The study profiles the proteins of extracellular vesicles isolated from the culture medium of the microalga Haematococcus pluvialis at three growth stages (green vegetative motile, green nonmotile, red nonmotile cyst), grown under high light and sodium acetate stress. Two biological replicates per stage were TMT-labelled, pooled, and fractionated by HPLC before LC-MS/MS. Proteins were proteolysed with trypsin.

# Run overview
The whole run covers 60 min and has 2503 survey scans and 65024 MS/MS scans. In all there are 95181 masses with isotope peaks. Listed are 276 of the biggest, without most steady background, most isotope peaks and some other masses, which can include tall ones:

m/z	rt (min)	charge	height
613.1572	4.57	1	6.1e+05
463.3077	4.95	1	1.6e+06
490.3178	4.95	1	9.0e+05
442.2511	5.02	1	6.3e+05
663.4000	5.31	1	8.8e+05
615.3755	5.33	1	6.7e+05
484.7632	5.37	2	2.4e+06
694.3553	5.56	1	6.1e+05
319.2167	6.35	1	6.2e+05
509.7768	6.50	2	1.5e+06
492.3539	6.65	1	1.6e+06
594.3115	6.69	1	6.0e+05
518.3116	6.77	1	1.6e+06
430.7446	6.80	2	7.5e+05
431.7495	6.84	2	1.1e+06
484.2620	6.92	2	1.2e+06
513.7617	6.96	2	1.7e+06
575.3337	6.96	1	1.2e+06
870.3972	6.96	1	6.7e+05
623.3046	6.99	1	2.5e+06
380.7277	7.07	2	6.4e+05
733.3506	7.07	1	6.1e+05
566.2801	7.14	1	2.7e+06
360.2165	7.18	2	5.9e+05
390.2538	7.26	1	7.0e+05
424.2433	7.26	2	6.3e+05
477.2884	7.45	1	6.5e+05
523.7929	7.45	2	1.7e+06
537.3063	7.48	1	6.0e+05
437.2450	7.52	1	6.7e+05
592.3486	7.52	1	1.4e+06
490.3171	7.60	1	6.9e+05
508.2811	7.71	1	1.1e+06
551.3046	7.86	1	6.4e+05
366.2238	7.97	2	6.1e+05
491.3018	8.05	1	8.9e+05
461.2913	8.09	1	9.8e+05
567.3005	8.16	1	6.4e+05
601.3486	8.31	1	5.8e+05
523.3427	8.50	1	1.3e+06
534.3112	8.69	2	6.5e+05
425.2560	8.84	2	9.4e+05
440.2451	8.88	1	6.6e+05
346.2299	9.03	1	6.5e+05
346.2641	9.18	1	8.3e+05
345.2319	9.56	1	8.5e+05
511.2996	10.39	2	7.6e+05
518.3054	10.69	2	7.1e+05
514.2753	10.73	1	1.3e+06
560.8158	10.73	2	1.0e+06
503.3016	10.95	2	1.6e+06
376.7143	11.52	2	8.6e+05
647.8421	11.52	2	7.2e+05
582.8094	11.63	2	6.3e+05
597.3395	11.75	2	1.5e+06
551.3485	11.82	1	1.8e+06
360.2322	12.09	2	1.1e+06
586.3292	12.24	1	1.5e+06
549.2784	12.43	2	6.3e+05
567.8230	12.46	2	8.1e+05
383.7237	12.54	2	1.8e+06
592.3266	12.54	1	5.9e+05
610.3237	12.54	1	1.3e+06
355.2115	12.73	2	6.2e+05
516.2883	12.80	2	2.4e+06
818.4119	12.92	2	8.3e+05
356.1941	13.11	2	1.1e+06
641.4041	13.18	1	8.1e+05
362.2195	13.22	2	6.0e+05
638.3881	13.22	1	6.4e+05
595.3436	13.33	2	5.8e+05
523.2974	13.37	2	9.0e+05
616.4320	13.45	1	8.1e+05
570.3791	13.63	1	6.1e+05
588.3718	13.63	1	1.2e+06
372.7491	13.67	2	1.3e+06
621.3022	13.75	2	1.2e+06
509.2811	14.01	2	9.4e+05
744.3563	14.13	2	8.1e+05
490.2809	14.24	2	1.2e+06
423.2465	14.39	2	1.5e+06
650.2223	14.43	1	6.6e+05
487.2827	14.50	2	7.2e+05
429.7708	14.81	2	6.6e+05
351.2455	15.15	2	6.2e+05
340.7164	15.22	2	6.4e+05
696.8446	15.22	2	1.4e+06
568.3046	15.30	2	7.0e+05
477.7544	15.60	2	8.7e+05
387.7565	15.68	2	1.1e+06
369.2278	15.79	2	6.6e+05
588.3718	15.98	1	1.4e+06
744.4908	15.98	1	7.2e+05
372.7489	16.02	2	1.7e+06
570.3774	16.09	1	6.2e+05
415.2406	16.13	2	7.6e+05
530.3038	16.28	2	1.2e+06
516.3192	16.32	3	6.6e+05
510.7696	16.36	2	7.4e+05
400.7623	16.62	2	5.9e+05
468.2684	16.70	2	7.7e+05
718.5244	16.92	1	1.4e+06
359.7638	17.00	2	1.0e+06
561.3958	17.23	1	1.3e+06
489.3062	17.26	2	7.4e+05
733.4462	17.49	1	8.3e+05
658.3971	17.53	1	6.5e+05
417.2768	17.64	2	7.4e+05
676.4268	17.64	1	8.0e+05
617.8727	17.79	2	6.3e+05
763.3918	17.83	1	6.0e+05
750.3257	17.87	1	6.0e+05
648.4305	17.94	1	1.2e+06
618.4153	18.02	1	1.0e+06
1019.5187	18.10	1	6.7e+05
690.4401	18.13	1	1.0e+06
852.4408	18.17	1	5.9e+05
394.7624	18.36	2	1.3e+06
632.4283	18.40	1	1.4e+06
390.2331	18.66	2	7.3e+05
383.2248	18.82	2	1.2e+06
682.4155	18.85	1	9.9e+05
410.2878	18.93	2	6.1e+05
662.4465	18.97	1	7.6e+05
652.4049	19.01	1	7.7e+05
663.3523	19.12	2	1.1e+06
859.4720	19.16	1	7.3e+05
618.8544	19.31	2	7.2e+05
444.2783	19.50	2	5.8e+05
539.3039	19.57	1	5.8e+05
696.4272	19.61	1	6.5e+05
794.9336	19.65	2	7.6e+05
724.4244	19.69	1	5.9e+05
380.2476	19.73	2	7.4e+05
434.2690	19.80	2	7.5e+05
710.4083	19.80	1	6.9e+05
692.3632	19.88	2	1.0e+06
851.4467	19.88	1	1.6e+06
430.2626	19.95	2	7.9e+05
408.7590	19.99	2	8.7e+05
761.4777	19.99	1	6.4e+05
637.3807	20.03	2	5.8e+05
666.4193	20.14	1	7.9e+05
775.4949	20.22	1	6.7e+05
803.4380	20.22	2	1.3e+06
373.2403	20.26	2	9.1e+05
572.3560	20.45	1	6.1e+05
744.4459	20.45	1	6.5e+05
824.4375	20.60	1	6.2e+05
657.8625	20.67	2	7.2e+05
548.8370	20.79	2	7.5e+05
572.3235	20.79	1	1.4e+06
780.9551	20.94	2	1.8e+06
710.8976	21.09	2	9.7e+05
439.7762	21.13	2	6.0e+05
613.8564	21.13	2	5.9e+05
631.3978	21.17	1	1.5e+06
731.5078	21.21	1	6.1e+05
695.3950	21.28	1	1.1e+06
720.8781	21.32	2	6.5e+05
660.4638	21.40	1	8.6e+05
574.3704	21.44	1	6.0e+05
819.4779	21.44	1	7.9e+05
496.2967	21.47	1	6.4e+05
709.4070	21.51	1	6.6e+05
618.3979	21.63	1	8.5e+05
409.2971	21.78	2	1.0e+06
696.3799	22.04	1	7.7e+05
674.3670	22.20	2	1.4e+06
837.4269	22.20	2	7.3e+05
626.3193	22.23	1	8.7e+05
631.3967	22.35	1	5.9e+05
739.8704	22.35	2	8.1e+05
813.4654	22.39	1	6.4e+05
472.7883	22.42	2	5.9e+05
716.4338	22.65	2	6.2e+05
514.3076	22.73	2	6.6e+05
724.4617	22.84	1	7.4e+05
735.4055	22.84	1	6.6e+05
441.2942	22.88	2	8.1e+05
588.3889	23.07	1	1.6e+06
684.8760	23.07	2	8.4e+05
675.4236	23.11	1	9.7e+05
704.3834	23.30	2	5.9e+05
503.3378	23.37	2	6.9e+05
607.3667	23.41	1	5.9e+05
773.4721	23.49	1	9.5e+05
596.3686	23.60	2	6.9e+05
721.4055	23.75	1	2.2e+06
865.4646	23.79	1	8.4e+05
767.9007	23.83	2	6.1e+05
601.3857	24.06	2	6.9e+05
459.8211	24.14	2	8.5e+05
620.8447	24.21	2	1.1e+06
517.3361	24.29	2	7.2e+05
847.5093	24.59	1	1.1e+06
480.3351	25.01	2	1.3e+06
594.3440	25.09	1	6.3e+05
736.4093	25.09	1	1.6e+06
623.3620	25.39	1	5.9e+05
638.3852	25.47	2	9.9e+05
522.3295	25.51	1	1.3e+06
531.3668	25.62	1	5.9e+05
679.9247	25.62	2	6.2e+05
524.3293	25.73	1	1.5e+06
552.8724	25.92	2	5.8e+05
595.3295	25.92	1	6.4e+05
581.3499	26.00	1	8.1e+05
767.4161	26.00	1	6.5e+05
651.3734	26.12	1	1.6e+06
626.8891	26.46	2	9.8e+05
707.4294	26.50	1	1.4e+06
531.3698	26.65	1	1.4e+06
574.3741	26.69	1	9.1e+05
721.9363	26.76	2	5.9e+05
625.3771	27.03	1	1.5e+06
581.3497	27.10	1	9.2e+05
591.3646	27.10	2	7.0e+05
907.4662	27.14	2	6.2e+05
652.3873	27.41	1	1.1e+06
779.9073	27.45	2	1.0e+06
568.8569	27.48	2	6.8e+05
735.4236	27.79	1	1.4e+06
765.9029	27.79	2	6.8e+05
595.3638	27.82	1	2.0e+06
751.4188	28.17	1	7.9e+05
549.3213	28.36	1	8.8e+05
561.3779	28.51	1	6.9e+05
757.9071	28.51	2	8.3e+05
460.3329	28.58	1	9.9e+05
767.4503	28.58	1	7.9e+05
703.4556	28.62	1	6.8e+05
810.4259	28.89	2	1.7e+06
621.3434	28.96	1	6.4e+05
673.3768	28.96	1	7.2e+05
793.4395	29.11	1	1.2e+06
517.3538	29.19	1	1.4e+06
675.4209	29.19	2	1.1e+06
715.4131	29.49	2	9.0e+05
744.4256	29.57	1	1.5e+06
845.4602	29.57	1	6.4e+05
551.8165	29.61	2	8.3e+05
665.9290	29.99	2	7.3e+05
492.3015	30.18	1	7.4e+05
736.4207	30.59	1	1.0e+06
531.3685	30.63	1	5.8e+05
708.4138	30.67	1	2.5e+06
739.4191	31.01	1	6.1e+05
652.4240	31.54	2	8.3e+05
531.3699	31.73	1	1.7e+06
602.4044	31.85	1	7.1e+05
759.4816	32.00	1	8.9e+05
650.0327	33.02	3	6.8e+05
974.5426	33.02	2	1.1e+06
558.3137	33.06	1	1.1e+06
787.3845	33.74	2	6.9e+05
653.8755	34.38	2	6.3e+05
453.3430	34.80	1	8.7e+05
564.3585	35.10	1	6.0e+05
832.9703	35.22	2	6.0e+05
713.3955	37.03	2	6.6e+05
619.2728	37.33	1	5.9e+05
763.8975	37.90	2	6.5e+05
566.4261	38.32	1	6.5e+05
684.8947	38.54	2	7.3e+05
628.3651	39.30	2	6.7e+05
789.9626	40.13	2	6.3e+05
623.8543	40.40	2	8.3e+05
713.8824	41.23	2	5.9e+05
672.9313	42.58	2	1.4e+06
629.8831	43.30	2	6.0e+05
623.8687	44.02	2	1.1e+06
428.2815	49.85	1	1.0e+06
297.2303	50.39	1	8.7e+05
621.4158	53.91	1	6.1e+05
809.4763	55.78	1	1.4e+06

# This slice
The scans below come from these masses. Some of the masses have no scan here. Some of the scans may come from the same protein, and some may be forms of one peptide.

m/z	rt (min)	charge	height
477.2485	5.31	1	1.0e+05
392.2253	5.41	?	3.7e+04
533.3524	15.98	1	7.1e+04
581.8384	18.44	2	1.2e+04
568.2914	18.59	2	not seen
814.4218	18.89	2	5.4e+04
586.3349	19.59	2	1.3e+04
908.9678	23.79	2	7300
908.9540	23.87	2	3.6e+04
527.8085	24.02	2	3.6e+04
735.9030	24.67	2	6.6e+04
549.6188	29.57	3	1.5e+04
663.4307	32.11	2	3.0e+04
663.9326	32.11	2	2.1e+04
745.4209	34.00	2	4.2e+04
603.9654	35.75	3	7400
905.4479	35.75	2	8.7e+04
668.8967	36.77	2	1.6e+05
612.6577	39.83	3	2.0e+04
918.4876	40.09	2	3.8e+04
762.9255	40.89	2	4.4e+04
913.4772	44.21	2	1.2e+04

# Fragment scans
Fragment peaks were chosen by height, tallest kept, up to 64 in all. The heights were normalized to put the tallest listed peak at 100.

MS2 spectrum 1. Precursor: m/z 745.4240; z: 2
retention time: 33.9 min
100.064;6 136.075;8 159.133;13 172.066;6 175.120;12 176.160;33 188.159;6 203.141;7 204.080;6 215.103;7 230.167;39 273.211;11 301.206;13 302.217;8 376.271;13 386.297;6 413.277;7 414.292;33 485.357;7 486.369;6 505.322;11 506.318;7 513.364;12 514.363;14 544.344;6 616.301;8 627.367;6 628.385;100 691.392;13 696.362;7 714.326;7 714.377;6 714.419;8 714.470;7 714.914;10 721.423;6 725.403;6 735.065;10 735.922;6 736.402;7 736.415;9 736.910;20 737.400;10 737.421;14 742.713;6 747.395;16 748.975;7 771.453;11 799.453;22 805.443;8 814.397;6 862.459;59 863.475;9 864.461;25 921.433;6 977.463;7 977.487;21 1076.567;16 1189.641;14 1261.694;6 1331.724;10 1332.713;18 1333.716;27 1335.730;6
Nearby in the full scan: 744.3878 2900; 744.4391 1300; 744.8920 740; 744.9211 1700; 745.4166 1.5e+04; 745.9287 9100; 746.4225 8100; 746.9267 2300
Candidate: [TMT6plex]-AIVDGNWEK[TMT6plex]
Confidence: 99%
Lower-ranked matches: n/a
Protein: methionine synthase (HaLaN_14731, A0A699ZGR5, Haematococcus lacustris)
Labelled peaks: 628.385 (b4) | 862.459 (y5) | 414.292 (b2) | 799.453 (b6) | 977.487 (y6) | 736.910 (parent-NH3(2+)) | 1076.567 (y7) | 1189.641 (y8) | 691.392 (y3) | 376.271 (y1) | 301.206 (b1) | 513.364 (b3) | 273.211 (a1) | 771.453 (a6) | 505.322 (y2) | 736.415 (parent-H2O(2+)) | 805.443 (y4) | 215.103 (internal VD) | 485.357 (a3) | 386.297 (a2)

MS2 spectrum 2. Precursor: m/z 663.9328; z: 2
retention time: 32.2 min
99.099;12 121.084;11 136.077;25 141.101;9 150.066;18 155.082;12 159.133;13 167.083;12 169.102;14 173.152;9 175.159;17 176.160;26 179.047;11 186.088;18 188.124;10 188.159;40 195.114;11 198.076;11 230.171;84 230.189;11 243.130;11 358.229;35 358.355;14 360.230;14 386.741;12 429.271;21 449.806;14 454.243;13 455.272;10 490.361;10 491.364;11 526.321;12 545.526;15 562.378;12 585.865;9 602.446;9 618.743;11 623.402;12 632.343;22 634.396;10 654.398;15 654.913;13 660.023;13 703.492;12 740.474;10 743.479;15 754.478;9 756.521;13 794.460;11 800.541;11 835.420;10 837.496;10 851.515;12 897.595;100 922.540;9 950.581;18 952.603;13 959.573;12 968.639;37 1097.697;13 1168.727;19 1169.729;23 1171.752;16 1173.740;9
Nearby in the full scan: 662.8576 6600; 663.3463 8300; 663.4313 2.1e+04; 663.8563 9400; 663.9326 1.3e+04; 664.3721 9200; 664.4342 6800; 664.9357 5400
Candidate: [TMT6plex]-QAPPTLLK[TMT6plex] at M+1
Confidence: 99%
Lower-ranked matches: n/a
Protein: PKD_channel domain-containing protein (HaLaN_15122, A0A699ZGY4, Haematococcus lacustris)
Labelled peaks: 897.595 (y6) | 230.171 (cleaved tag) | 968.639 (y7) | 358.229 (b1) | 429.271 (b2) | 950.581 (b7) | 654.913 (parent-NH3(2+)) | 526.321 (b3) | 703.492 (y4) | 800.541 (y5) | 837.496 (b6) | 602.446 (y3)

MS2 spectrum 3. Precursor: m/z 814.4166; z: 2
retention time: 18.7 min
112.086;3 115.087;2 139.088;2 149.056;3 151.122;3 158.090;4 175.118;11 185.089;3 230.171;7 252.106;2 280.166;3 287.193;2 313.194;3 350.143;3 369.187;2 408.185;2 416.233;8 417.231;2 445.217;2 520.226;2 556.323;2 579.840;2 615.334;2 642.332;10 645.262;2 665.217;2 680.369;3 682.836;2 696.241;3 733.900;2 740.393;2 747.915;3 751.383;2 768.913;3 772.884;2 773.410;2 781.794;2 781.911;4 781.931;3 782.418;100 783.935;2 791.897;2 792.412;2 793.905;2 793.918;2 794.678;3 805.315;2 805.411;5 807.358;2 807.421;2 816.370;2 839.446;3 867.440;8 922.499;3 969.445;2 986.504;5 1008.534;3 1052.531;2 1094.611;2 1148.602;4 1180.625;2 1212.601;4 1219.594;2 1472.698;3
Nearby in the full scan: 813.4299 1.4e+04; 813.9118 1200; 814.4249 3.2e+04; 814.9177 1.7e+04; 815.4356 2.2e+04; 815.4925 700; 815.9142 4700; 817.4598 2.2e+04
Candidate: [TMT6plex]-GEPEPQPLTM[Oxidation]QR
Confidence: 50%
Lower-ranked matches: n/a
Protein: Uncharacterized protein (HaLaN_16410, A0A699Z9Z9, Haematococcus lacustris), if the peptide is right
Labelled peaks: 782.418 (parent-CH4SO(2+)) | 175.118 (y1) | 642.332 (b4) | 416.233 (b2) | 867.440 (b6) | 230.171 (cleaved tag) | 805.411 (parent-H2O(2+)) | 986.504 (y8) | 158.090 (y1-NH3) | 1148.602 (y10-CH4SO) | 1212.601 (y10) | 112.086 (imm R-NH3) | 839.446 (a6) | 287.193 (b1)

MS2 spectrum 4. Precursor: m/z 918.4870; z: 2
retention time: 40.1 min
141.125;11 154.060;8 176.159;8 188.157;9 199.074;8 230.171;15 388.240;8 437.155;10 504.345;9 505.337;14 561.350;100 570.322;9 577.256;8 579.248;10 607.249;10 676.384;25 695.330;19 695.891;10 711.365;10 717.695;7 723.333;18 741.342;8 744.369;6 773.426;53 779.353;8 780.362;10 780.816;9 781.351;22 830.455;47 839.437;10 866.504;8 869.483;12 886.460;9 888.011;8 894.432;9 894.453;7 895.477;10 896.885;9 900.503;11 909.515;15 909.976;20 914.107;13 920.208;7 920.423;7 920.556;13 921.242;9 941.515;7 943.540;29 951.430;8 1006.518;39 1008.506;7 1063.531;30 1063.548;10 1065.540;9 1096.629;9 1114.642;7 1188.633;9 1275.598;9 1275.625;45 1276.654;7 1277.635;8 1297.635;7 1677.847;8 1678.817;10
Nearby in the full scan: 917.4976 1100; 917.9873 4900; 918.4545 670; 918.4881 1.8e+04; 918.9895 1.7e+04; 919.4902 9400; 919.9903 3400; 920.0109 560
Candidate: [TMT6plex]-GEC[Carbamidomethyl]FGLLGPN[Deamidated]GAGK[TMT6plex]
Confidence: 99%
Lower-ranked matches: n/a
Protein: ABC transporter domain-containing protein (HaLaN_00946, A0A699YHH0, Haematococcus lacustris)
Labelled peaks: 561.350 (y4) | 773.426 (y6) | 830.455 (y7) | 1275.625 (b10) | 1006.518 (b7) | 943.540 (y8) | 676.384 (y5) | 909.976 (parent-NH3(2+)) | 723.333 (b4) | 230.171 (cleaved tag) | 780.362 (b5) | 1063.548 (b8) | 1096.629 (y10-NH3) | 388.240 (a2)

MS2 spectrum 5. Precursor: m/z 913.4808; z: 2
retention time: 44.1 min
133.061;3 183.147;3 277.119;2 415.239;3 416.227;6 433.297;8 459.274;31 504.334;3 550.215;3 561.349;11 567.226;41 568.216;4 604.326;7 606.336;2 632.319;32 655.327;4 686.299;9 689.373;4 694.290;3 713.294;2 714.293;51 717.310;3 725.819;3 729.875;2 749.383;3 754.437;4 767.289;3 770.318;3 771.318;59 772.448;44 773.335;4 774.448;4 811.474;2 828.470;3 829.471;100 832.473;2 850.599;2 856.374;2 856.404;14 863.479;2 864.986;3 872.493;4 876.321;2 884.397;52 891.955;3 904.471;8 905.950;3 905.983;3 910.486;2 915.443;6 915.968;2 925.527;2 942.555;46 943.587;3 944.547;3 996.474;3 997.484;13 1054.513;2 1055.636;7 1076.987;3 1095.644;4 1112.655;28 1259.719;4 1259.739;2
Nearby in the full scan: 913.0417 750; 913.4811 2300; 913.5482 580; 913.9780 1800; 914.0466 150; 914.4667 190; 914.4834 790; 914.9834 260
Candidate: [TMT6plex]-GEC[Trioxidation]FGLLGPNGAGK[TMT6plex]
Confidence: 90%
Lower-ranked matches: n/a
Protein: ABC transporter domain-containing protein (HaLaN_00946, A0A699YHH0, Haematococcus lacustris)
Labelled peaks: 829.471 (y7) | 771.318 (b5) | 884.397 (b6) | 714.293 (b4) | 942.555 (y8) | 772.448 (y6) | 567.226 (b3) | 1112.655 (y10) | 856.404 (a6) | 997.484 (b7) | 561.349 (y4) | 686.299 (a4) | 904.471 (parent-H2O(2+)) | 433.297 (y2) | 1055.636 (y9) | 1095.644 (y10-NH3) | 415.239 (y7(2+)) | 504.334 (y3) | 1054.513 (b8) | 925.527 (y8-NH3) | 1259.739 (y11)

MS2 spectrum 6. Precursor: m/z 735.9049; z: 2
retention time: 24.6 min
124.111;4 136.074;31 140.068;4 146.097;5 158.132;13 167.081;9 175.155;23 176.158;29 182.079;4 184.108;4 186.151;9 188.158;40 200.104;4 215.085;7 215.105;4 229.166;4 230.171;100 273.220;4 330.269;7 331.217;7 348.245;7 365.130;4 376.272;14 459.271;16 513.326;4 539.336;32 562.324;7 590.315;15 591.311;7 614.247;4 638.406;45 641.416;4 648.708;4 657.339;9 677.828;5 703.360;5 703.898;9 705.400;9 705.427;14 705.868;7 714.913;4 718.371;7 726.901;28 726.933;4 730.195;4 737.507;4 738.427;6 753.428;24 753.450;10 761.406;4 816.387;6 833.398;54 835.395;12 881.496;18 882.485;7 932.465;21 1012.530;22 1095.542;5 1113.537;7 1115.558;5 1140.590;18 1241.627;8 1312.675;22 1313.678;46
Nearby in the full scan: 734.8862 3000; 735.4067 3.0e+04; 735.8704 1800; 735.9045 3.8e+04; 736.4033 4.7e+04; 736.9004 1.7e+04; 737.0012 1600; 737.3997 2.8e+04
Candidate: [TMT6plex]-TQMQDVYK[TMT6plex]
Confidence: 99%
Lower-ranked matches: n/a
Protein: ABC transporter domain-containing protein (HaLaN_00946, A0A699YHH0, Haematococcus lacustris)
Labelled peaks: 230.171 (cleaved tag) | 833.398 (b5) | 638.406 (y3) | 539.336 (y2) | 136.074 (imm Y) | 726.901 (parent-H2O(2+)) | 753.428 (y4) | 1012.530 (y6) | 932.465 (b6) | 881.496 (y5) | 1140.590 (y7) | 459.271 (b2) | 590.315 (b3) | 376.272 (y1) | 331.217 (b1) | 562.324 (a3) | 718.371 (b4) | 1095.542 (b7)

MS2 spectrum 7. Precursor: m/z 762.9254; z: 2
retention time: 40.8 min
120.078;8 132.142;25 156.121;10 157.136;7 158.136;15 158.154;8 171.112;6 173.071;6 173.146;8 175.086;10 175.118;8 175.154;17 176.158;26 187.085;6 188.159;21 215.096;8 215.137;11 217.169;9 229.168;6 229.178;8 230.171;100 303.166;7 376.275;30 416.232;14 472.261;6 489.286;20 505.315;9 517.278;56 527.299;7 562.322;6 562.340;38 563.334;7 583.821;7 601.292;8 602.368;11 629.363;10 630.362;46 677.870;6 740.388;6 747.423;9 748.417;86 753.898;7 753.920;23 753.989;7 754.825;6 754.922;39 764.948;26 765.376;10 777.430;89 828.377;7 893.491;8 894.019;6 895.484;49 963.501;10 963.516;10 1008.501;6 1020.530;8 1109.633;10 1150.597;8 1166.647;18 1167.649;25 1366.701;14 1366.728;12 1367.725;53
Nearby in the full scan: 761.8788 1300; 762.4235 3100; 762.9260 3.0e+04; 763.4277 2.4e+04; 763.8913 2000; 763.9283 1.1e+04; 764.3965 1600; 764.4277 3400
Candidate: [TMT6plex]-EGTIFWGEK[TMT6plex]
Confidence: 99%
Lower-ranked matches: n/a
Protein: ABC transporter domain-containing protein (HaLaN_00946, A0A699YHH0, Haematococcus lacustris)
Labelled peaks: 230.171 (cleaved tag) | 777.430 (b5) | 748.417 (y4) | 517.278 (b3) | 895.484 (y5) | 630.362 (b4) | 562.340 (y3) | 376.275 (y1) | 1167.649 (y8 M+1) | 753.920 (parent-H2O(2+)) | 489.286 (a3) | 1166.647 (y8) | 416.232 (b2) | 602.368 (a4) | 215.137 (internal TI) | 963.516 (b6) | 505.315 (y2) | 120.078 (imm F) | 1020.530 (b7) | 583.821 (y8(2+))

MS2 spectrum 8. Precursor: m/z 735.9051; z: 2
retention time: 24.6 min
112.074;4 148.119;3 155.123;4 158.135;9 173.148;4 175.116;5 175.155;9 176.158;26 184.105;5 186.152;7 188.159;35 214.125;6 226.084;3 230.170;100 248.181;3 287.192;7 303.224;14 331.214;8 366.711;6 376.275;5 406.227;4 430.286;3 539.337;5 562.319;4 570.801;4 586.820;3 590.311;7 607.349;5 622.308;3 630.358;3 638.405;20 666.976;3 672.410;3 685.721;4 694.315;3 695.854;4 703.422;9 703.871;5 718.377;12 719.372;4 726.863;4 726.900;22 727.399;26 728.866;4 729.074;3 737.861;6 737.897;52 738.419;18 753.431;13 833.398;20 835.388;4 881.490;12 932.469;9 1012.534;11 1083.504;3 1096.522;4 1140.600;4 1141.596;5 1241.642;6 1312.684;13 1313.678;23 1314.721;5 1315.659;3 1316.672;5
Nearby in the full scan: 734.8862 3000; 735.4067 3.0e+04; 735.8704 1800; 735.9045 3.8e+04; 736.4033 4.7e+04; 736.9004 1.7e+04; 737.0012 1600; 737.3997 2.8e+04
The same precursor as scan 6 and at about the same time. The peaks in common include scan 6's b6, y1, y2, y3, y4, y5, y6 and y7.
Candidate: [TMT6plex]-TQMQDVYK[TMT6plex]
Confidence: 99%
Lower-ranked matches: n/a
Protein: ABC transporter domain-containing protein (HaLaN_00946, A0A699YHH0, Haematococcus lacustris)
Labelled peaks: 230.170 (cleaved tag) | 727.399 (parent-H2O(2+) M+1) | 726.900 (parent-H2O(2+)) | 638.405 (y3) | 833.398 (b5) | 303.224 (a1) | 753.431 (y4) | 881.490 (y5) | 718.377 (b4) | 1012.534 (y6) | 932.469 (b6) | 331.214 (b1) | 590.311 (b3) | 1141.596 (y7 M+1) | 376.275 (y1) | 539.337 (y2) | 570.801 (y7(2+)) | 1140.600 (y7) | 562.319 (a3)

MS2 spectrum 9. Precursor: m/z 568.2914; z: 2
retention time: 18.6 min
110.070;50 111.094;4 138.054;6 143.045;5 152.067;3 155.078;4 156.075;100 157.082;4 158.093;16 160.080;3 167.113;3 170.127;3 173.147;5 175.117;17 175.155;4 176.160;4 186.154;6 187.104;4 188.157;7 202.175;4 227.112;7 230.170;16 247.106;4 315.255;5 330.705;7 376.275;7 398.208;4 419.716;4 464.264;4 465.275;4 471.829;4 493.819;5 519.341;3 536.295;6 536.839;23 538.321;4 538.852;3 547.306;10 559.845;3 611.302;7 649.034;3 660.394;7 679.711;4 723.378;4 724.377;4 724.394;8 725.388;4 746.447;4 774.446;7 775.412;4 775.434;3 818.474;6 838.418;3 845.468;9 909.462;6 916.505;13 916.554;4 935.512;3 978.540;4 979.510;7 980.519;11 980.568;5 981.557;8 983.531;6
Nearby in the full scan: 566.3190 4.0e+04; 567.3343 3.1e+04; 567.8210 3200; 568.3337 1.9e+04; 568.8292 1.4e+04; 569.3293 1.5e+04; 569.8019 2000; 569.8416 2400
Candidate: [TMT6plex]-YAM[Oxidation]LNAAH
Confidence: 99%
Lower-ranked matches: n/a
Protein: Heat shock protein 70E (HaLaN_10681, A0A699YWK3, Haematococcus lacustris)
Labelled peaks: 156.075 (y1) | 110.070 (imm H) | 230.170 (cleaved tag) | 916.505 (b7-CH4SO) | 980.519 (b7) | 547.306 (b3-CH4SO) | 845.468 (b6-CH4SO) | 724.394 (b4) | 611.302 (b3) | 227.112 (y2) | 909.462 (b6) | 464.264 (b2) | 838.418 (b5)

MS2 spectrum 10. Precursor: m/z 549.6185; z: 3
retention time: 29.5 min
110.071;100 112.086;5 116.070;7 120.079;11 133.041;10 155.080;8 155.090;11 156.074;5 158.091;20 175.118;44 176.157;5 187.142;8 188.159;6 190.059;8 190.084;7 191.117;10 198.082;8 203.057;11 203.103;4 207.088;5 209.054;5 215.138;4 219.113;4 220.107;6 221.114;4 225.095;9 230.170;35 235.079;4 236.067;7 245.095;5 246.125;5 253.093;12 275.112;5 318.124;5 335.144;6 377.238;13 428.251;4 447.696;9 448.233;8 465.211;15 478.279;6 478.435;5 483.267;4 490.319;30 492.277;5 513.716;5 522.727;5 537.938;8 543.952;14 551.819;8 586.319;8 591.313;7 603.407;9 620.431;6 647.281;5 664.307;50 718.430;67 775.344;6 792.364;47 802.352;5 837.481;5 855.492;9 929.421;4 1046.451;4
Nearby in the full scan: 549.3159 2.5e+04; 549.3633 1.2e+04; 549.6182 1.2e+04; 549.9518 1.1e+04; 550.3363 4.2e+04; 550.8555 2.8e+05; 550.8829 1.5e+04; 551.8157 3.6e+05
Candidate: [TMT6plex]-FIIDHQDTIC[Carbamidomethyl]R
Confidence: 99%
Lower-ranked matches: n/a
Protein: Aldedh domain-containing protein (HaLaN_31756, A0A6A0AIH2, Haematococcus lacustris)
Labelled peaks: 110.071 (imm H) | 718.430 (b4) | 664.307 (y5) | 792.364 (y6) | 175.118 (y1) | 230.170 (cleaved tag) | 490.319 (b2) | 158.091 (y1-NH3) | 465.211 (y7(2+)) | 543.952 (parent-NH3(3+)) | 377.238 (b1) | 253.093 (internal DH) | 120.079 (imm F) | 133.041 (imm C(cam)) | 225.095 (internal DH-CO) | 603.407 (b3) | 855.492 (b5) | 448.233 (y3) | 187.142 (internal TI-CO) | 591.313 (b8-H2O(2+)) | 335.144 (y2) | 775.344 (y6-NH3) | 522.727 (y8(2+)) | 647.281 (y5-NH3) | 837.481 (b5-H2O) | 112.086 (imm R-NH3) | 513.716 (y8-H2O(2+)) | 318.124 (y2-NH3) | 492.277 (b6(2+)) | 929.421 (y7) | 428.251 (b5(2+)) | 483.267 (b6-H2O(2+)) | 215.138 (internal TI)

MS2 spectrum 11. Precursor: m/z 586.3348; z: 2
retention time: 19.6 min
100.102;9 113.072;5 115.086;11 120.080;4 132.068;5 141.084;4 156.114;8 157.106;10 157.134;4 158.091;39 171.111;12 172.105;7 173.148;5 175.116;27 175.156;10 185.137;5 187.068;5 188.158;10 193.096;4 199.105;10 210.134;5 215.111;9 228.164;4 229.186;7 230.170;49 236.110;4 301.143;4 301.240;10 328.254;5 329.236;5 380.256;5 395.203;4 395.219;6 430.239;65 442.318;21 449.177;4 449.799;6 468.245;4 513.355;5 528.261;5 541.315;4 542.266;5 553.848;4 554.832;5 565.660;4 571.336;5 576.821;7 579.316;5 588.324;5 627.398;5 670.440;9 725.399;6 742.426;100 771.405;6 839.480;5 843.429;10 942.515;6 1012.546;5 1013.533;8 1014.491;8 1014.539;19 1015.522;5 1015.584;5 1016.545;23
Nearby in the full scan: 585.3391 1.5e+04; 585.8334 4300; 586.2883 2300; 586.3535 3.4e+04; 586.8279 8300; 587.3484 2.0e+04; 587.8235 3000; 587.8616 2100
Candidate: [TMT6plex]-VLANDPTGR
Confidence: 99%
Lower-ranked matches: n/a
Protein: Sperm-associated antigen 6 (HaLaN_23544, A0A699ZWJ8, Haematococcus lacustris)
Labelled peaks: 742.426 (b5) | 430.239 (y4) | 230.170 (cleaved tag) | 158.091 (y1-NH3) | 175.116 (y1) | 442.318 (b2) | 171.111 (internal PT-CO) | 301.240 (a1) | 157.106 (y1-H2O) | 843.429 (y8) | 199.105 (internal PT) | 215.111 (y2-NH3) | 725.399 (b5-NH3) | 627.398 (b4) | 513.355 (b3) | 329.236 (b1) | 839.480 (b6)

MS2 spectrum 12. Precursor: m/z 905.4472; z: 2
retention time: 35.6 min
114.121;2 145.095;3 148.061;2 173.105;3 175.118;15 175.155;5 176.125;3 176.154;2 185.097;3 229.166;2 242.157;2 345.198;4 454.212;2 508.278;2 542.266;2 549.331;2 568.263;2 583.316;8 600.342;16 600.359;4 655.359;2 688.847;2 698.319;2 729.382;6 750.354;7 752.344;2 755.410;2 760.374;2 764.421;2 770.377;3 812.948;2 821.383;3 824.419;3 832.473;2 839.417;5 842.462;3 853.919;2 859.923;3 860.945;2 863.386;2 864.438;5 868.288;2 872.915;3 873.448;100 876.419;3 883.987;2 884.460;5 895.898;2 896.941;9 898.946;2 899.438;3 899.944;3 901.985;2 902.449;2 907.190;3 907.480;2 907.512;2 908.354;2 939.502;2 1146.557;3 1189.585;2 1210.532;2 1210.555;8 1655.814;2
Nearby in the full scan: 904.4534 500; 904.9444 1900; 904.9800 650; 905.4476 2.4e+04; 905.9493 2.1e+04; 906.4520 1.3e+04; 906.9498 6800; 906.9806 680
Candidate: [TMT6plex]-DEFEAM[Oxidation]LEPSLQR
Confidence: 99%
Lower-ranked matches: n/a
Protein: Heat shock protein 70E (HaLaN_10681, A0A699YWK3, Haematococcus lacustris)
Labelled peaks: 873.448 (parent-CH4SO(2+)) | 600.342 (y5) | 175.118 (y1) | 896.941 (parent-NH3(2+)) | 1210.555 (b8) | 583.316 (y5-NH3) | 750.354 (b4) | 729.382 (y6) | 345.198 (b1) | 821.383 (b5) | 842.462 (y7) | 1189.585 (y10)

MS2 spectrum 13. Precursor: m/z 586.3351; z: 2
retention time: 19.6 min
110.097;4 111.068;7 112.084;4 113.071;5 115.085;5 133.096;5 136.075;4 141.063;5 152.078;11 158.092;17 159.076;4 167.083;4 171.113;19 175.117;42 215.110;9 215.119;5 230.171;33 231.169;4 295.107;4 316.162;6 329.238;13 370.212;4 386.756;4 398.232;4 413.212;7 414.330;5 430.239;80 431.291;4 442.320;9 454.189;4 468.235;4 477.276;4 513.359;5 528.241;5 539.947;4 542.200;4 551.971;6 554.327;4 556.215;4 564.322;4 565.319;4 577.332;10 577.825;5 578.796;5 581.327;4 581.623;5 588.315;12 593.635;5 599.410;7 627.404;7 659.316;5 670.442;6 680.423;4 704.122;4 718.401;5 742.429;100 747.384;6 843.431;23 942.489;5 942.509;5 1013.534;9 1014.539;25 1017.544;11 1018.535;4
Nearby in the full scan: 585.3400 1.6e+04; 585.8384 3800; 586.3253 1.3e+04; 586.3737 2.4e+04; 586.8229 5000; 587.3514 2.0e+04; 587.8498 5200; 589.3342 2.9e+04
The same precursor as scan 11 and at about the same time. The peaks in common include that scan's b1, b2, b3, b4, b5, y1, y4 and y8.
Candidate: [TMT6plex]-VLANDPTGR
Confidence: 95%
Lower-ranked matches: n/a
Protein: Sperm-associated antigen 6 (HaLaN_23544, A0A699ZWJ8, Haematococcus lacustris)
Labelled peaks: 742.429 (b5) | 430.239 (y4) | 175.117 (y1) | 230.171 (cleaved tag) | 843.431 (y8) | 158.092 (y1-NH3) | 329.238 (b1) | 577.332 (parent-H2O(2+)) | 442.320 (b2) | 215.110 (y2-NH3) | 627.404 (b4) | 599.410 (a4) | 413.212 (y4-NH3) | 316.162 (y3-NH3) | 577.825 (parent-NH3(2+)) | 513.359 (b3) | 528.241 (y5-NH3) | 659.316 (y6) | 414.330 (a2) | 159.076 (internal TG)

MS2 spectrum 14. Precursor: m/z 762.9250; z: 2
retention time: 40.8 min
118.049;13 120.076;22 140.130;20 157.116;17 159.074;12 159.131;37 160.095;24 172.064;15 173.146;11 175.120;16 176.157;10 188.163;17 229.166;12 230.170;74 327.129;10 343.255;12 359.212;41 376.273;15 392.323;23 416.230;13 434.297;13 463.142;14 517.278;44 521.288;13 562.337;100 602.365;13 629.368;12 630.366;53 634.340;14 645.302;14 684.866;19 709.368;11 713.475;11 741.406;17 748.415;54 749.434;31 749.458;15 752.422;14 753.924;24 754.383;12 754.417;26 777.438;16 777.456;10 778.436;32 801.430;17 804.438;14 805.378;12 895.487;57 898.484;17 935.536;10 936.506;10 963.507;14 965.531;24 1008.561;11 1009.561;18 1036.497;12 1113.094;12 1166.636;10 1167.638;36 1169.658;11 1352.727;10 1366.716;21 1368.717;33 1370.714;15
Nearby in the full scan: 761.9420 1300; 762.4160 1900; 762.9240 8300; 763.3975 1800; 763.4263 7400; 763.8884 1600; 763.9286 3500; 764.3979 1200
Same precursor as scan 7 and at about the same time. Shared peaks include that scan's b4, b5, b6, y1, y3, y4, y5 and y8.
Candidate: [TMT6plex]-EGTIFWGEK[TMT6plex]
Confidence: 99%
Lower-ranked matches: n/a
Protein: ABC transporter domain-containing protein (HaLaN_00946, A0A699YHH0, Haematococcus lacustris)
Labelled peaks: 562.337 (y3) | 230.170 (cleaved tag) | 895.487 (y5) | 748.415 (y4) | 630.366 (b4) | 517.278 (b3) | 359.212 (b1) | 749.434 (a5) | 754.417 (parent-NH3(2+)) | 753.924 (parent-H2O(2+)) | 777.438 (b5) | 376.273 (y1) | 963.507 (b6) | 416.230 (b2) | 602.365 (a4) | 1008.561 (y6) | 1166.636 (y8)

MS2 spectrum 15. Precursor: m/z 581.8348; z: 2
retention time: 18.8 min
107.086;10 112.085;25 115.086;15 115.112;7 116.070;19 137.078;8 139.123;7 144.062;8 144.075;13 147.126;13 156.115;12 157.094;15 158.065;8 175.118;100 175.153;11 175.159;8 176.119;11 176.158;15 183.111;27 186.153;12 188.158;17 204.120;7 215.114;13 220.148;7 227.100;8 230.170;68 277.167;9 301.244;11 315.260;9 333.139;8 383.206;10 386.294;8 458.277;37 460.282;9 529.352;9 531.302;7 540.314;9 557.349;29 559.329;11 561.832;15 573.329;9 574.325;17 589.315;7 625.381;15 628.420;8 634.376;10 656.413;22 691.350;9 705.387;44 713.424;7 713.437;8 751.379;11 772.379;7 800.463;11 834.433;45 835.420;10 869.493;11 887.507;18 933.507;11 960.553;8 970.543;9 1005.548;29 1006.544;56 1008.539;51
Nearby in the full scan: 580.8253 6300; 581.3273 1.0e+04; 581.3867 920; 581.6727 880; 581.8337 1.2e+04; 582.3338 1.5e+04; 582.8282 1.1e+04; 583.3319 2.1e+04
Candidate: [TMT6plex]-VEVVGSSTR
Confidence: 99%
Lower-ranked matches: n/a
Protein: Heat shock protein 70E (HaLaN_10681, A0A699YWK3, Haematococcus lacustris)
Labelled peaks: 175.118 (y1) | 230.170 (cleaved tag) | 834.433 (y8) | 705.387 (y7) | 458.277 (b2) | 557.349 (b3) | 112.085 (imm R-NH3) | 656.413 (b4) | 887.507 (b7) | 800.463 (b6) | 869.493 (b7-H2O) | 301.244 (a1) | 176.119 (y1 M+1) | 529.352 (a3) | 573.329 (parent-NH3(2+)) | 970.543 (b8-H2O) | 713.437 (b5) | 628.420 (a4) | 333.139 (internal GSST)

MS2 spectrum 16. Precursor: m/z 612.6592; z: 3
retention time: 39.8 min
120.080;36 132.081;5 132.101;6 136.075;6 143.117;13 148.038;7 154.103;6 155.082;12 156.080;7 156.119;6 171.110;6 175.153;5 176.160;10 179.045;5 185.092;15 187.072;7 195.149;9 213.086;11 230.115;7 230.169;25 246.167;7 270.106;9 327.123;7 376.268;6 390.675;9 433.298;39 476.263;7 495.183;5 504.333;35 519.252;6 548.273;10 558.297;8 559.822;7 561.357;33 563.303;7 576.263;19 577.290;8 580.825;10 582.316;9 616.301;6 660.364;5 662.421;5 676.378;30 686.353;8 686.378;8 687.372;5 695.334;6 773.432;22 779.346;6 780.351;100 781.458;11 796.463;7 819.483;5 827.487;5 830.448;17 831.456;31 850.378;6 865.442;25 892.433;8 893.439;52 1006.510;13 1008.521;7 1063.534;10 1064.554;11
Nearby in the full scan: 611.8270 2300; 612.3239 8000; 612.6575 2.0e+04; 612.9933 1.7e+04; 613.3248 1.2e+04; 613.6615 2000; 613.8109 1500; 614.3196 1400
The same neutral mass as scan 4, in a different charge state and at about the same time. The peaks in common include scan 4's b5, b7, b8, y4, y5, y6 and y7.
Candidate: [TMT6plex]-GEC[Carbamidomethyl]FGLLGPN[Deamidated]GAGK[TMT6plex]
Confidence: 99%
Lower-ranked matches: n/a
Protein: ABC transporter domain-containing protein (HaLaN_00946, A0A699YHH0, Haematococcus lacustris)
Labelled peaks: 780.351 (b5) | 893.439 (b6) | 433.298 (y2) | 120.080 (imm F) | 504.333 (y3) | 561.357 (y4) | 676.378 (y5) | 230.169 (cleaved tag) | 865.442 (a6) | 773.432 (y6) | 576.263 (b3) | 830.448 (y7) | 185.092 (internal PN[Deamidated]-CO) | 1006.510 (b7) | 155.082 (internal GP) | 213.086 (internal PN[Deamidated]) | 548.273 (a3) | 1063.534 (b8) | 270.106 (internal GPN[Deamidated])

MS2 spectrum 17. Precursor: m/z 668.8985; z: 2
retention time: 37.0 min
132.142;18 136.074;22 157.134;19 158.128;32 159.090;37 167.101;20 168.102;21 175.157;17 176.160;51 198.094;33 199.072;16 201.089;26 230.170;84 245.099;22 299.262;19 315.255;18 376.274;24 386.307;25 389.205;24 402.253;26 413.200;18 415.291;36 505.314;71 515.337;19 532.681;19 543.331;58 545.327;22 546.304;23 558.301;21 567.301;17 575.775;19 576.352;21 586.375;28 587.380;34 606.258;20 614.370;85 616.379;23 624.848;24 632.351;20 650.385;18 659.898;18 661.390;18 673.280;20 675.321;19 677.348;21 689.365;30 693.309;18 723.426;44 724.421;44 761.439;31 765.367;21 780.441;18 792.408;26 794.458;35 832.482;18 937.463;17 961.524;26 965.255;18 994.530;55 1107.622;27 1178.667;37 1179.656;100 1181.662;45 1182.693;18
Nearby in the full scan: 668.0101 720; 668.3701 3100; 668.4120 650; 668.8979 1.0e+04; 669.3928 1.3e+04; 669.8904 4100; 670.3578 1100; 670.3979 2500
Candidate: [TMT6plex]-LAEAFAEK[TMT6plex]
Confidence: 99%
Lower-ranked matches: n/a
Protein: methionine synthase (HaLaN_14731, A0A699ZGR5, Haematococcus lacustris)
Labelled peaks: 614.370 (b4) | 230.170 (cleaved tag) | 505.314 (y2) | 543.331 (b3) | 994.530 (y7) | 723.426 (y4) | 794.458 (y5) | 761.439 (b5) | 586.375 (a4) | 961.524 (b7) | 376.274 (y1) | 576.352 (y3) | 515.337 (a3) | 315.255 (a1) | 659.898 (parent-H2O(2+)) | 832.482 (b6)

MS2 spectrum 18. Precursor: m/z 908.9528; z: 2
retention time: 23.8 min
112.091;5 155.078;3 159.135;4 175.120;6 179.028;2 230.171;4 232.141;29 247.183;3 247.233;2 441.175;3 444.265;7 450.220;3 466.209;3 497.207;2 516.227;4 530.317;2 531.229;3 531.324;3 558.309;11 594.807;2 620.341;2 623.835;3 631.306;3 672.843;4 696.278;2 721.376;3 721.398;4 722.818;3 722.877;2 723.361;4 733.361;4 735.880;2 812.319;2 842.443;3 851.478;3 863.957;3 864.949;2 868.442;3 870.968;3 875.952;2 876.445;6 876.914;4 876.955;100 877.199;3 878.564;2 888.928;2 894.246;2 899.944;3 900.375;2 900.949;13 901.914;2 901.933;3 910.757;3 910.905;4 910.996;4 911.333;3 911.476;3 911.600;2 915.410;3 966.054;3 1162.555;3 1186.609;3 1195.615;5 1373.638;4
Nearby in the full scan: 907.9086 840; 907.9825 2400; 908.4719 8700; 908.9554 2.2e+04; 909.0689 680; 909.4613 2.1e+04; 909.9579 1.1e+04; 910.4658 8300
Candidate: [TMT6plex]-DVNPGEM[Oxidation]VVVGQDGR
Confidence: 90%
Lower-ranked matches: n/a
Protein: amidophosphoribosyltransferase (HaLaN_20535, A0A699ZL32, Haematococcus lacustris)
Labelled peaks: 876.955 (parent-CH4SO(2+)) | 232.141 (y2) | 558.309 (b3) | 444.265 (b2) | 175.120 (y1) | 1195.615 (y12-CH4SO) | 1373.638 (y13) | 230.171 (cleaved tag) | 1186.609 (b9) | 631.306 (y6) | 899.944 (parent-H2O(2+)) | 1162.555 (y11) | 530.317 (a3)

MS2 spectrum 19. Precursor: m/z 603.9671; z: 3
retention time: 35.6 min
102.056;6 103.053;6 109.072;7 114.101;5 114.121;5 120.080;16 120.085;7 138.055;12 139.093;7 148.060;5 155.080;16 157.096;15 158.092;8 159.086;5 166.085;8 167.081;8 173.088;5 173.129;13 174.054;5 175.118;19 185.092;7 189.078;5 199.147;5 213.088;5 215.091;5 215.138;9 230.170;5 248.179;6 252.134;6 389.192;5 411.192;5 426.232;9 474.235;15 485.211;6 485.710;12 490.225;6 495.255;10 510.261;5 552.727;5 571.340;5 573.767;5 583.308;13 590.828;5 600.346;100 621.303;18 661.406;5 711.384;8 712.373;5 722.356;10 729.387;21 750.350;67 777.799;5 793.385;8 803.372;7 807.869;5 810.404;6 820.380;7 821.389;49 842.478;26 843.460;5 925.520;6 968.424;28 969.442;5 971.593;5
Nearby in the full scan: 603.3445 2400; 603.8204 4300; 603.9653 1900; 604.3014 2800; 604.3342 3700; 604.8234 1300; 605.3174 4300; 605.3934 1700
The same neutral mass as scan 12, in a different charge state and at about the same time. Shared peaks include scan 12's b4, b5, y1, y5, y6 and y7.
Candidate: [TMT6plex]-DEFEAM[Oxidation]LEPSLQR
Confidence: 99%
Lower-ranked matches: n/a
Protein: Heat shock protein 70E (HaLaN_10681, A0A699YWK3, Haematococcus lacustris)
Labelled peaks: 600.346 (y5) | 750.350 (b4) | 821.389 (b5) | 968.424 (b6) | 842.478 (y7) | 729.387 (y6) | 175.118 (y1) | 621.303 (b3) | 120.080 (imm F) | 157.096 (internal PS-CO) | 474.235 (b2) | 495.255 (y8(2+)) | 722.356 (a4) | 426.232 (internal PSLQ) | 711.384 (y6-H2O) | 167.081 (internal PS-H2O) | 158.092 (y1-NH3) | 185.092 (internal PS) | 803.372 (b5-H2O) | 102.056 (imm E) | 230.170 (cleaved tag) | 712.373 (y6-NH3)

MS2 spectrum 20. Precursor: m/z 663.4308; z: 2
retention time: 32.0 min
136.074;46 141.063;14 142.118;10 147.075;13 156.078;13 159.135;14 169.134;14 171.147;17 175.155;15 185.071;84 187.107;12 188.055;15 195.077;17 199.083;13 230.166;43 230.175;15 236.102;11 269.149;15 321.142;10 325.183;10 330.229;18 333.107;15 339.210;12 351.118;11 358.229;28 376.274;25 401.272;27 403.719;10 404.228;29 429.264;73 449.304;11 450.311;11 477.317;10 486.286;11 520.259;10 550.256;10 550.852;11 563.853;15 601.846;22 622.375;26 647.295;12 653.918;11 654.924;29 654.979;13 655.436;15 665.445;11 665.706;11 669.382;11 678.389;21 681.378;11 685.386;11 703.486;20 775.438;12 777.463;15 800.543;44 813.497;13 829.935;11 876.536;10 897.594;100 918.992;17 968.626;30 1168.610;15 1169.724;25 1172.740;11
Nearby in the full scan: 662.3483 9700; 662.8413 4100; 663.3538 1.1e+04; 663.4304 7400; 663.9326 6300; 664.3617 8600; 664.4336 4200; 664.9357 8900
Candidate: [TMT6plex]-QAPPTLLK[TMT6plex]
Confidence: 98%
Lower-ranked matches: n/a
Protein: PKD_channel domain-containing protein (HaLaN_15122, A0A699ZGY4, Haematococcus lacustris)
Labelled peaks: 897.594 (y6) | 429.264 (b2) | 800.543 (y5) | 968.626 (y7) | 654.924 (parent-NH3(2+)) | 358.229 (b1) | 401.272 (a2) | 376.274 (y1) | 703.486 (y4) | 330.229 (a1) | 449.304 (y6(2+))

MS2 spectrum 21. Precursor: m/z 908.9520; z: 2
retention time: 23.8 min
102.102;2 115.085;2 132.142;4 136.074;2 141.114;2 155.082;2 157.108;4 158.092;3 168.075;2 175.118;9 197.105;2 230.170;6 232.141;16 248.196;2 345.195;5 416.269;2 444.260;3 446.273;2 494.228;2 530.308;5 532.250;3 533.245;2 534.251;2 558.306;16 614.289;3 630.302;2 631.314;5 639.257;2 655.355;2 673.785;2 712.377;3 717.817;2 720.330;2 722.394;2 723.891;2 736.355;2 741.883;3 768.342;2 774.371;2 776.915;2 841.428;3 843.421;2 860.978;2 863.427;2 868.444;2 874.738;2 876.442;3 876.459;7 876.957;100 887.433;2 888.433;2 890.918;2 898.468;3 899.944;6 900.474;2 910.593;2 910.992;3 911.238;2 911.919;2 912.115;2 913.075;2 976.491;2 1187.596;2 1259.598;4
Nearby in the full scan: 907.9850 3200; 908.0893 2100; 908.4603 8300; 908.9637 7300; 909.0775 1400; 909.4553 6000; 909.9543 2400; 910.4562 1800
Same precursor as scan 18 and at about the same time. Shared peaks include scan 18's b2, b3, y1, y2 and y6.
Candidate: [TMT6plex]-DVNPGEM[Oxidation]VVVGQDGR
Confidence: 99%
Lower-ranked matches: n/a
Protein: amidophosphoribosyltransferase (HaLaN_20535, A0A699ZL32, Haematococcus lacustris)
Labelled peaks: 876.957 (parent-CH4SO(2+)) | 558.306 (b3) | 232.141 (y2) | 175.118 (y1) | 899.944 (parent-H2O(2+)) | 230.170 (cleaved tag) | 530.308 (a3) | 631.314 (y6) | 345.195 (b1) | 1259.598 (y12) | 157.108 (y1-H2O) | 614.289 (y6-NH3) | 158.092 (y1-NH3) | 712.377 (b5) | 841.428 (b6) | 532.250 (y5) | 444.260 (b2) | 976.491 (y9) | 416.269 (a2) | 655.355 (b4) | 630.302 (y12(2+))

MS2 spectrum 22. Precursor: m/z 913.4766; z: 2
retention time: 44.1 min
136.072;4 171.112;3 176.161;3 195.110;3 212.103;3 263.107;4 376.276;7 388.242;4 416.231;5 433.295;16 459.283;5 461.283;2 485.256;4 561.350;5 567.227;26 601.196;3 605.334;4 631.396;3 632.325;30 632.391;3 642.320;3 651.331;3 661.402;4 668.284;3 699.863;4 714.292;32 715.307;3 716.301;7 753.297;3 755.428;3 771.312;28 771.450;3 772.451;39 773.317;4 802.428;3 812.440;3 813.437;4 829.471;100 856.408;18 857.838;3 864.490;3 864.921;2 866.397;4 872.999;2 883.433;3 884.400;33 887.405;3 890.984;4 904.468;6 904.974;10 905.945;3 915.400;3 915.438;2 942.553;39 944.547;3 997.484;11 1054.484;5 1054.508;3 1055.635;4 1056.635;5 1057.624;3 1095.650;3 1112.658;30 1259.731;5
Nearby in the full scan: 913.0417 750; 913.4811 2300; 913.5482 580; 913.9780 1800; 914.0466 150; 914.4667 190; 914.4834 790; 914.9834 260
Same precursor as scan 5 and at about the same time. Shared peaks include scan 5's y2, y4, y6, y7, y8, y9, y10 and y11.
Candidate: [TMT6plex]-GEC[Trioxidation]FGLLGPNGAGK[TMT6plex]
Confidence: 90%
Lower-ranked matches: n/a
Protein: ABC transporter domain-containing protein (HaLaN_00946, A0A699YHH0, Haematococcus lacustris)
Labelled peaks: 829.471 (y7) | 942.553 (y8) | 772.451 (y6) | 884.400 (b6) | 714.292 (b4) | 1112.658 (y10) | 771.312 (b5) | 567.227 (b3) | 856.408 (a6) | 433.295 (y2) | 997.484 (b7) | 904.974 (parent-NH3(2+)) | 376.276 (y1) | 904.468 (parent-H2O(2+)) | 416.231 (b2) | 1056.635 (y9 M+1) | 561.350 (y4) | 1259.731 (y11) | 866.397 (b6-H2O) | 388.242 (a2) | 1055.635 (y9) | 813.437 (y7-NH3 M+1) | 812.440 (y7-NH3) | 753.297 (b5-H2O) | 171.112 (internal GL) | 1054.508 (b8) | 755.428 (y6-NH3) | 212.103 (internal PN)

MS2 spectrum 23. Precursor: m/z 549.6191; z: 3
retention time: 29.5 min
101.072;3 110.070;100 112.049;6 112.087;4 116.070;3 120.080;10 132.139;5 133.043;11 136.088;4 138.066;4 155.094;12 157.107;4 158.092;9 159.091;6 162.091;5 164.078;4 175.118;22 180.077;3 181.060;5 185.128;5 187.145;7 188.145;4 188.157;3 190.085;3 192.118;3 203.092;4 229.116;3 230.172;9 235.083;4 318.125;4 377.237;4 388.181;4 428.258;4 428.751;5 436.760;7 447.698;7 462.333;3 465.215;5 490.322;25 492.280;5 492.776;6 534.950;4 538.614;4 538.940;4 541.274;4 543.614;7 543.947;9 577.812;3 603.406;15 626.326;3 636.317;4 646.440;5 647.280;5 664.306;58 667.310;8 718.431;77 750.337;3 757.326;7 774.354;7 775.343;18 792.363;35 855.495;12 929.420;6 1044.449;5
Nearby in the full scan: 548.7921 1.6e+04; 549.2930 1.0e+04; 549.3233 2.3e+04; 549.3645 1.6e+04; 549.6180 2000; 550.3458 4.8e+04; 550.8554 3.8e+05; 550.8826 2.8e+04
The same precursor as scan 10 and at about the same time. Shared peaks include scan 10's b4, b5, b6(2+), y1, y5, y6, y7 and y7(2+).
Candidate: [TMT6plex]-FIIDHQDTIC[Carbamidomethyl]R
Confidence: 99%
Lower-ranked matches: n/a
Protein: Aldedh domain-containing protein (HaLaN_31756, A0A6A0AIH2, Haematococcus lacustris)
Labelled peaks: 110.070 (imm H) | 718.431 (b4) | 664.306 (y5) | 792.363 (y6) | 490.322 (b2) | 175.118 (y1) | 775.343 (y6-NH3) | 603.406 (b3) | 855.495 (b5) | 133.043 (imm C(cam)) | 120.080 (imm F) | 543.947 (parent-NH3(3+)) | 158.092 (y1-NH3) | 543.614 (parent-H2O(3+)) | 774.354 (y6-H2O) | 929.420 (y7) | 647.280 (y5-NH3) | 1044.449 (y8) | 492.280 (b6(2+)) | 465.215 (y7(2+)) | 157.107 (y1-H2O) | 318.125 (y2-NH3) | 112.087 (imm R-NH3) | 541.274 (b7-NH3(2+)) | 377.237 (b1) | 101.072 (imm Q) | 229.116 (internal ID)

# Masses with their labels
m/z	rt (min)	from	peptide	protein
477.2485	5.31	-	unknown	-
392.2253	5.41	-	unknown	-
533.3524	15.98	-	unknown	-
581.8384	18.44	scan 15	[TMT6plex]-VEVVGSSTR	Heat shock protein 70E (A0A699YWK3)
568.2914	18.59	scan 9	[TMT6plex]-YAM[Oxidation]LNAAH	Heat shock protein 70E (A0A699YWK3)
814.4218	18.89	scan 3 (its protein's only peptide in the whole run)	[TMT6plex]-GEPEPQPLTM[Oxidation]QR (uncertain)	Uncharacterized protein (A0A699Z9Z9), if the peptide is right (rests on one peptide)
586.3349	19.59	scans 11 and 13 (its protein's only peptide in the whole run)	[TMT6plex]-VLANDPTGR	Sperm-associated antigen 6 (A0A699ZWJ8) (rests on one peptide)
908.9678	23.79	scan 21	[TMT6plex]-DVNPGEM[Oxidation]VVVGQDGR	amidophosphoribosyltransferase (A0A699ZL32)
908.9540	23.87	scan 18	[TMT6plex]-DVNPGEM[Oxidation]VVVGQDGR	amidophosphoribosyltransferase (A0A699ZL32)
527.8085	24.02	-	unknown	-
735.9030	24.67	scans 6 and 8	[TMT6plex]-TQMQDVYK[TMT6plex]	ABC transporter domain-containing protein (A0A699YHH0)
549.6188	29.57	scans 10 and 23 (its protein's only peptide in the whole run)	[TMT6plex]-FIIDHQDTIC[Carbamidomethyl]R	Aldedh domain-containing protein (A0A6A0AIH2) (rests on one peptide)
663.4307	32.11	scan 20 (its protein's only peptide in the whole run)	[TMT6plex]-QAPPTLLK[TMT6plex]	PKD_channel domain-containing protein (A0A699ZGY4) (rests on one peptide)
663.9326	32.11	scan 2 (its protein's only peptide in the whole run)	[TMT6plex]-QAPPTLLK[TMT6plex] at M+1	PKD_channel domain-containing protein (A0A699ZGY4) (rests on one peptide)
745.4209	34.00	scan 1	[TMT6plex]-AIVDGNWEK[TMT6plex]	methionine synthase (A0A699ZGR5)
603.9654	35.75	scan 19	[TMT6plex]-DEFEAM[Oxidation]LEPSLQR	Heat shock protein 70E (A0A699YWK3)
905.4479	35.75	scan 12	[TMT6plex]-DEFEAM[Oxidation]LEPSLQR	Heat shock protein 70E (A0A699YWK3)
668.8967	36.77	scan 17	[TMT6plex]-LAEAFAEK[TMT6plex]	methionine synthase (A0A699ZGR5)
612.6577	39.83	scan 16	[TMT6plex]-GEC[Carbamidomethyl]FGLLGPN[Deamidated]GAGK[TMT6plex]	ABC transporter domain-containing protein (A0A699YHH0)
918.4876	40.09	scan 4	[TMT6plex]-GEC[Carbamidomethyl]FGLLGPN[Deamidated]GAGK[TMT6plex]	ABC transporter domain-containing protein (A0A699YHH0)
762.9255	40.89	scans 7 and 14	[TMT6plex]-EGTIFWGEK[TMT6plex]	ABC transporter domain-containing protein (A0A699YHH0)
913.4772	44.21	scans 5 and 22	[TMT6plex]-GEC[Trioxidation]FGLLGPNGAGK[TMT6plex]	ABC transporter domain-containing protein (A0A699YHH0)

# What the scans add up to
- Scans 1 and 17: 2 peptides of methionine synthase (HaLaN_14731, A0A699ZGR5, Haematococcus lacustris). These scans cover residues 735-743 and 1384-1391 of its 1515 residues.
- Scans 4, 5, 6, 7, 8, 14, 16 and 22: 3 peptides of ABC transporter domain-containing protein (HaLaN_00946, A0A699YHH0, Haematococcus lacustris). These scans cover residues 22-30, 563-576 and 603-610 of its 640 residues.
- Scans 9, 12, 15 and 19: 3 peptides of Heat shock protein 70E (HaLaN_10681, A0A699YWK3, Haematococcus lacustris). These scans cover residues 156-163, 296-308 and 330-338 of its 407 residues.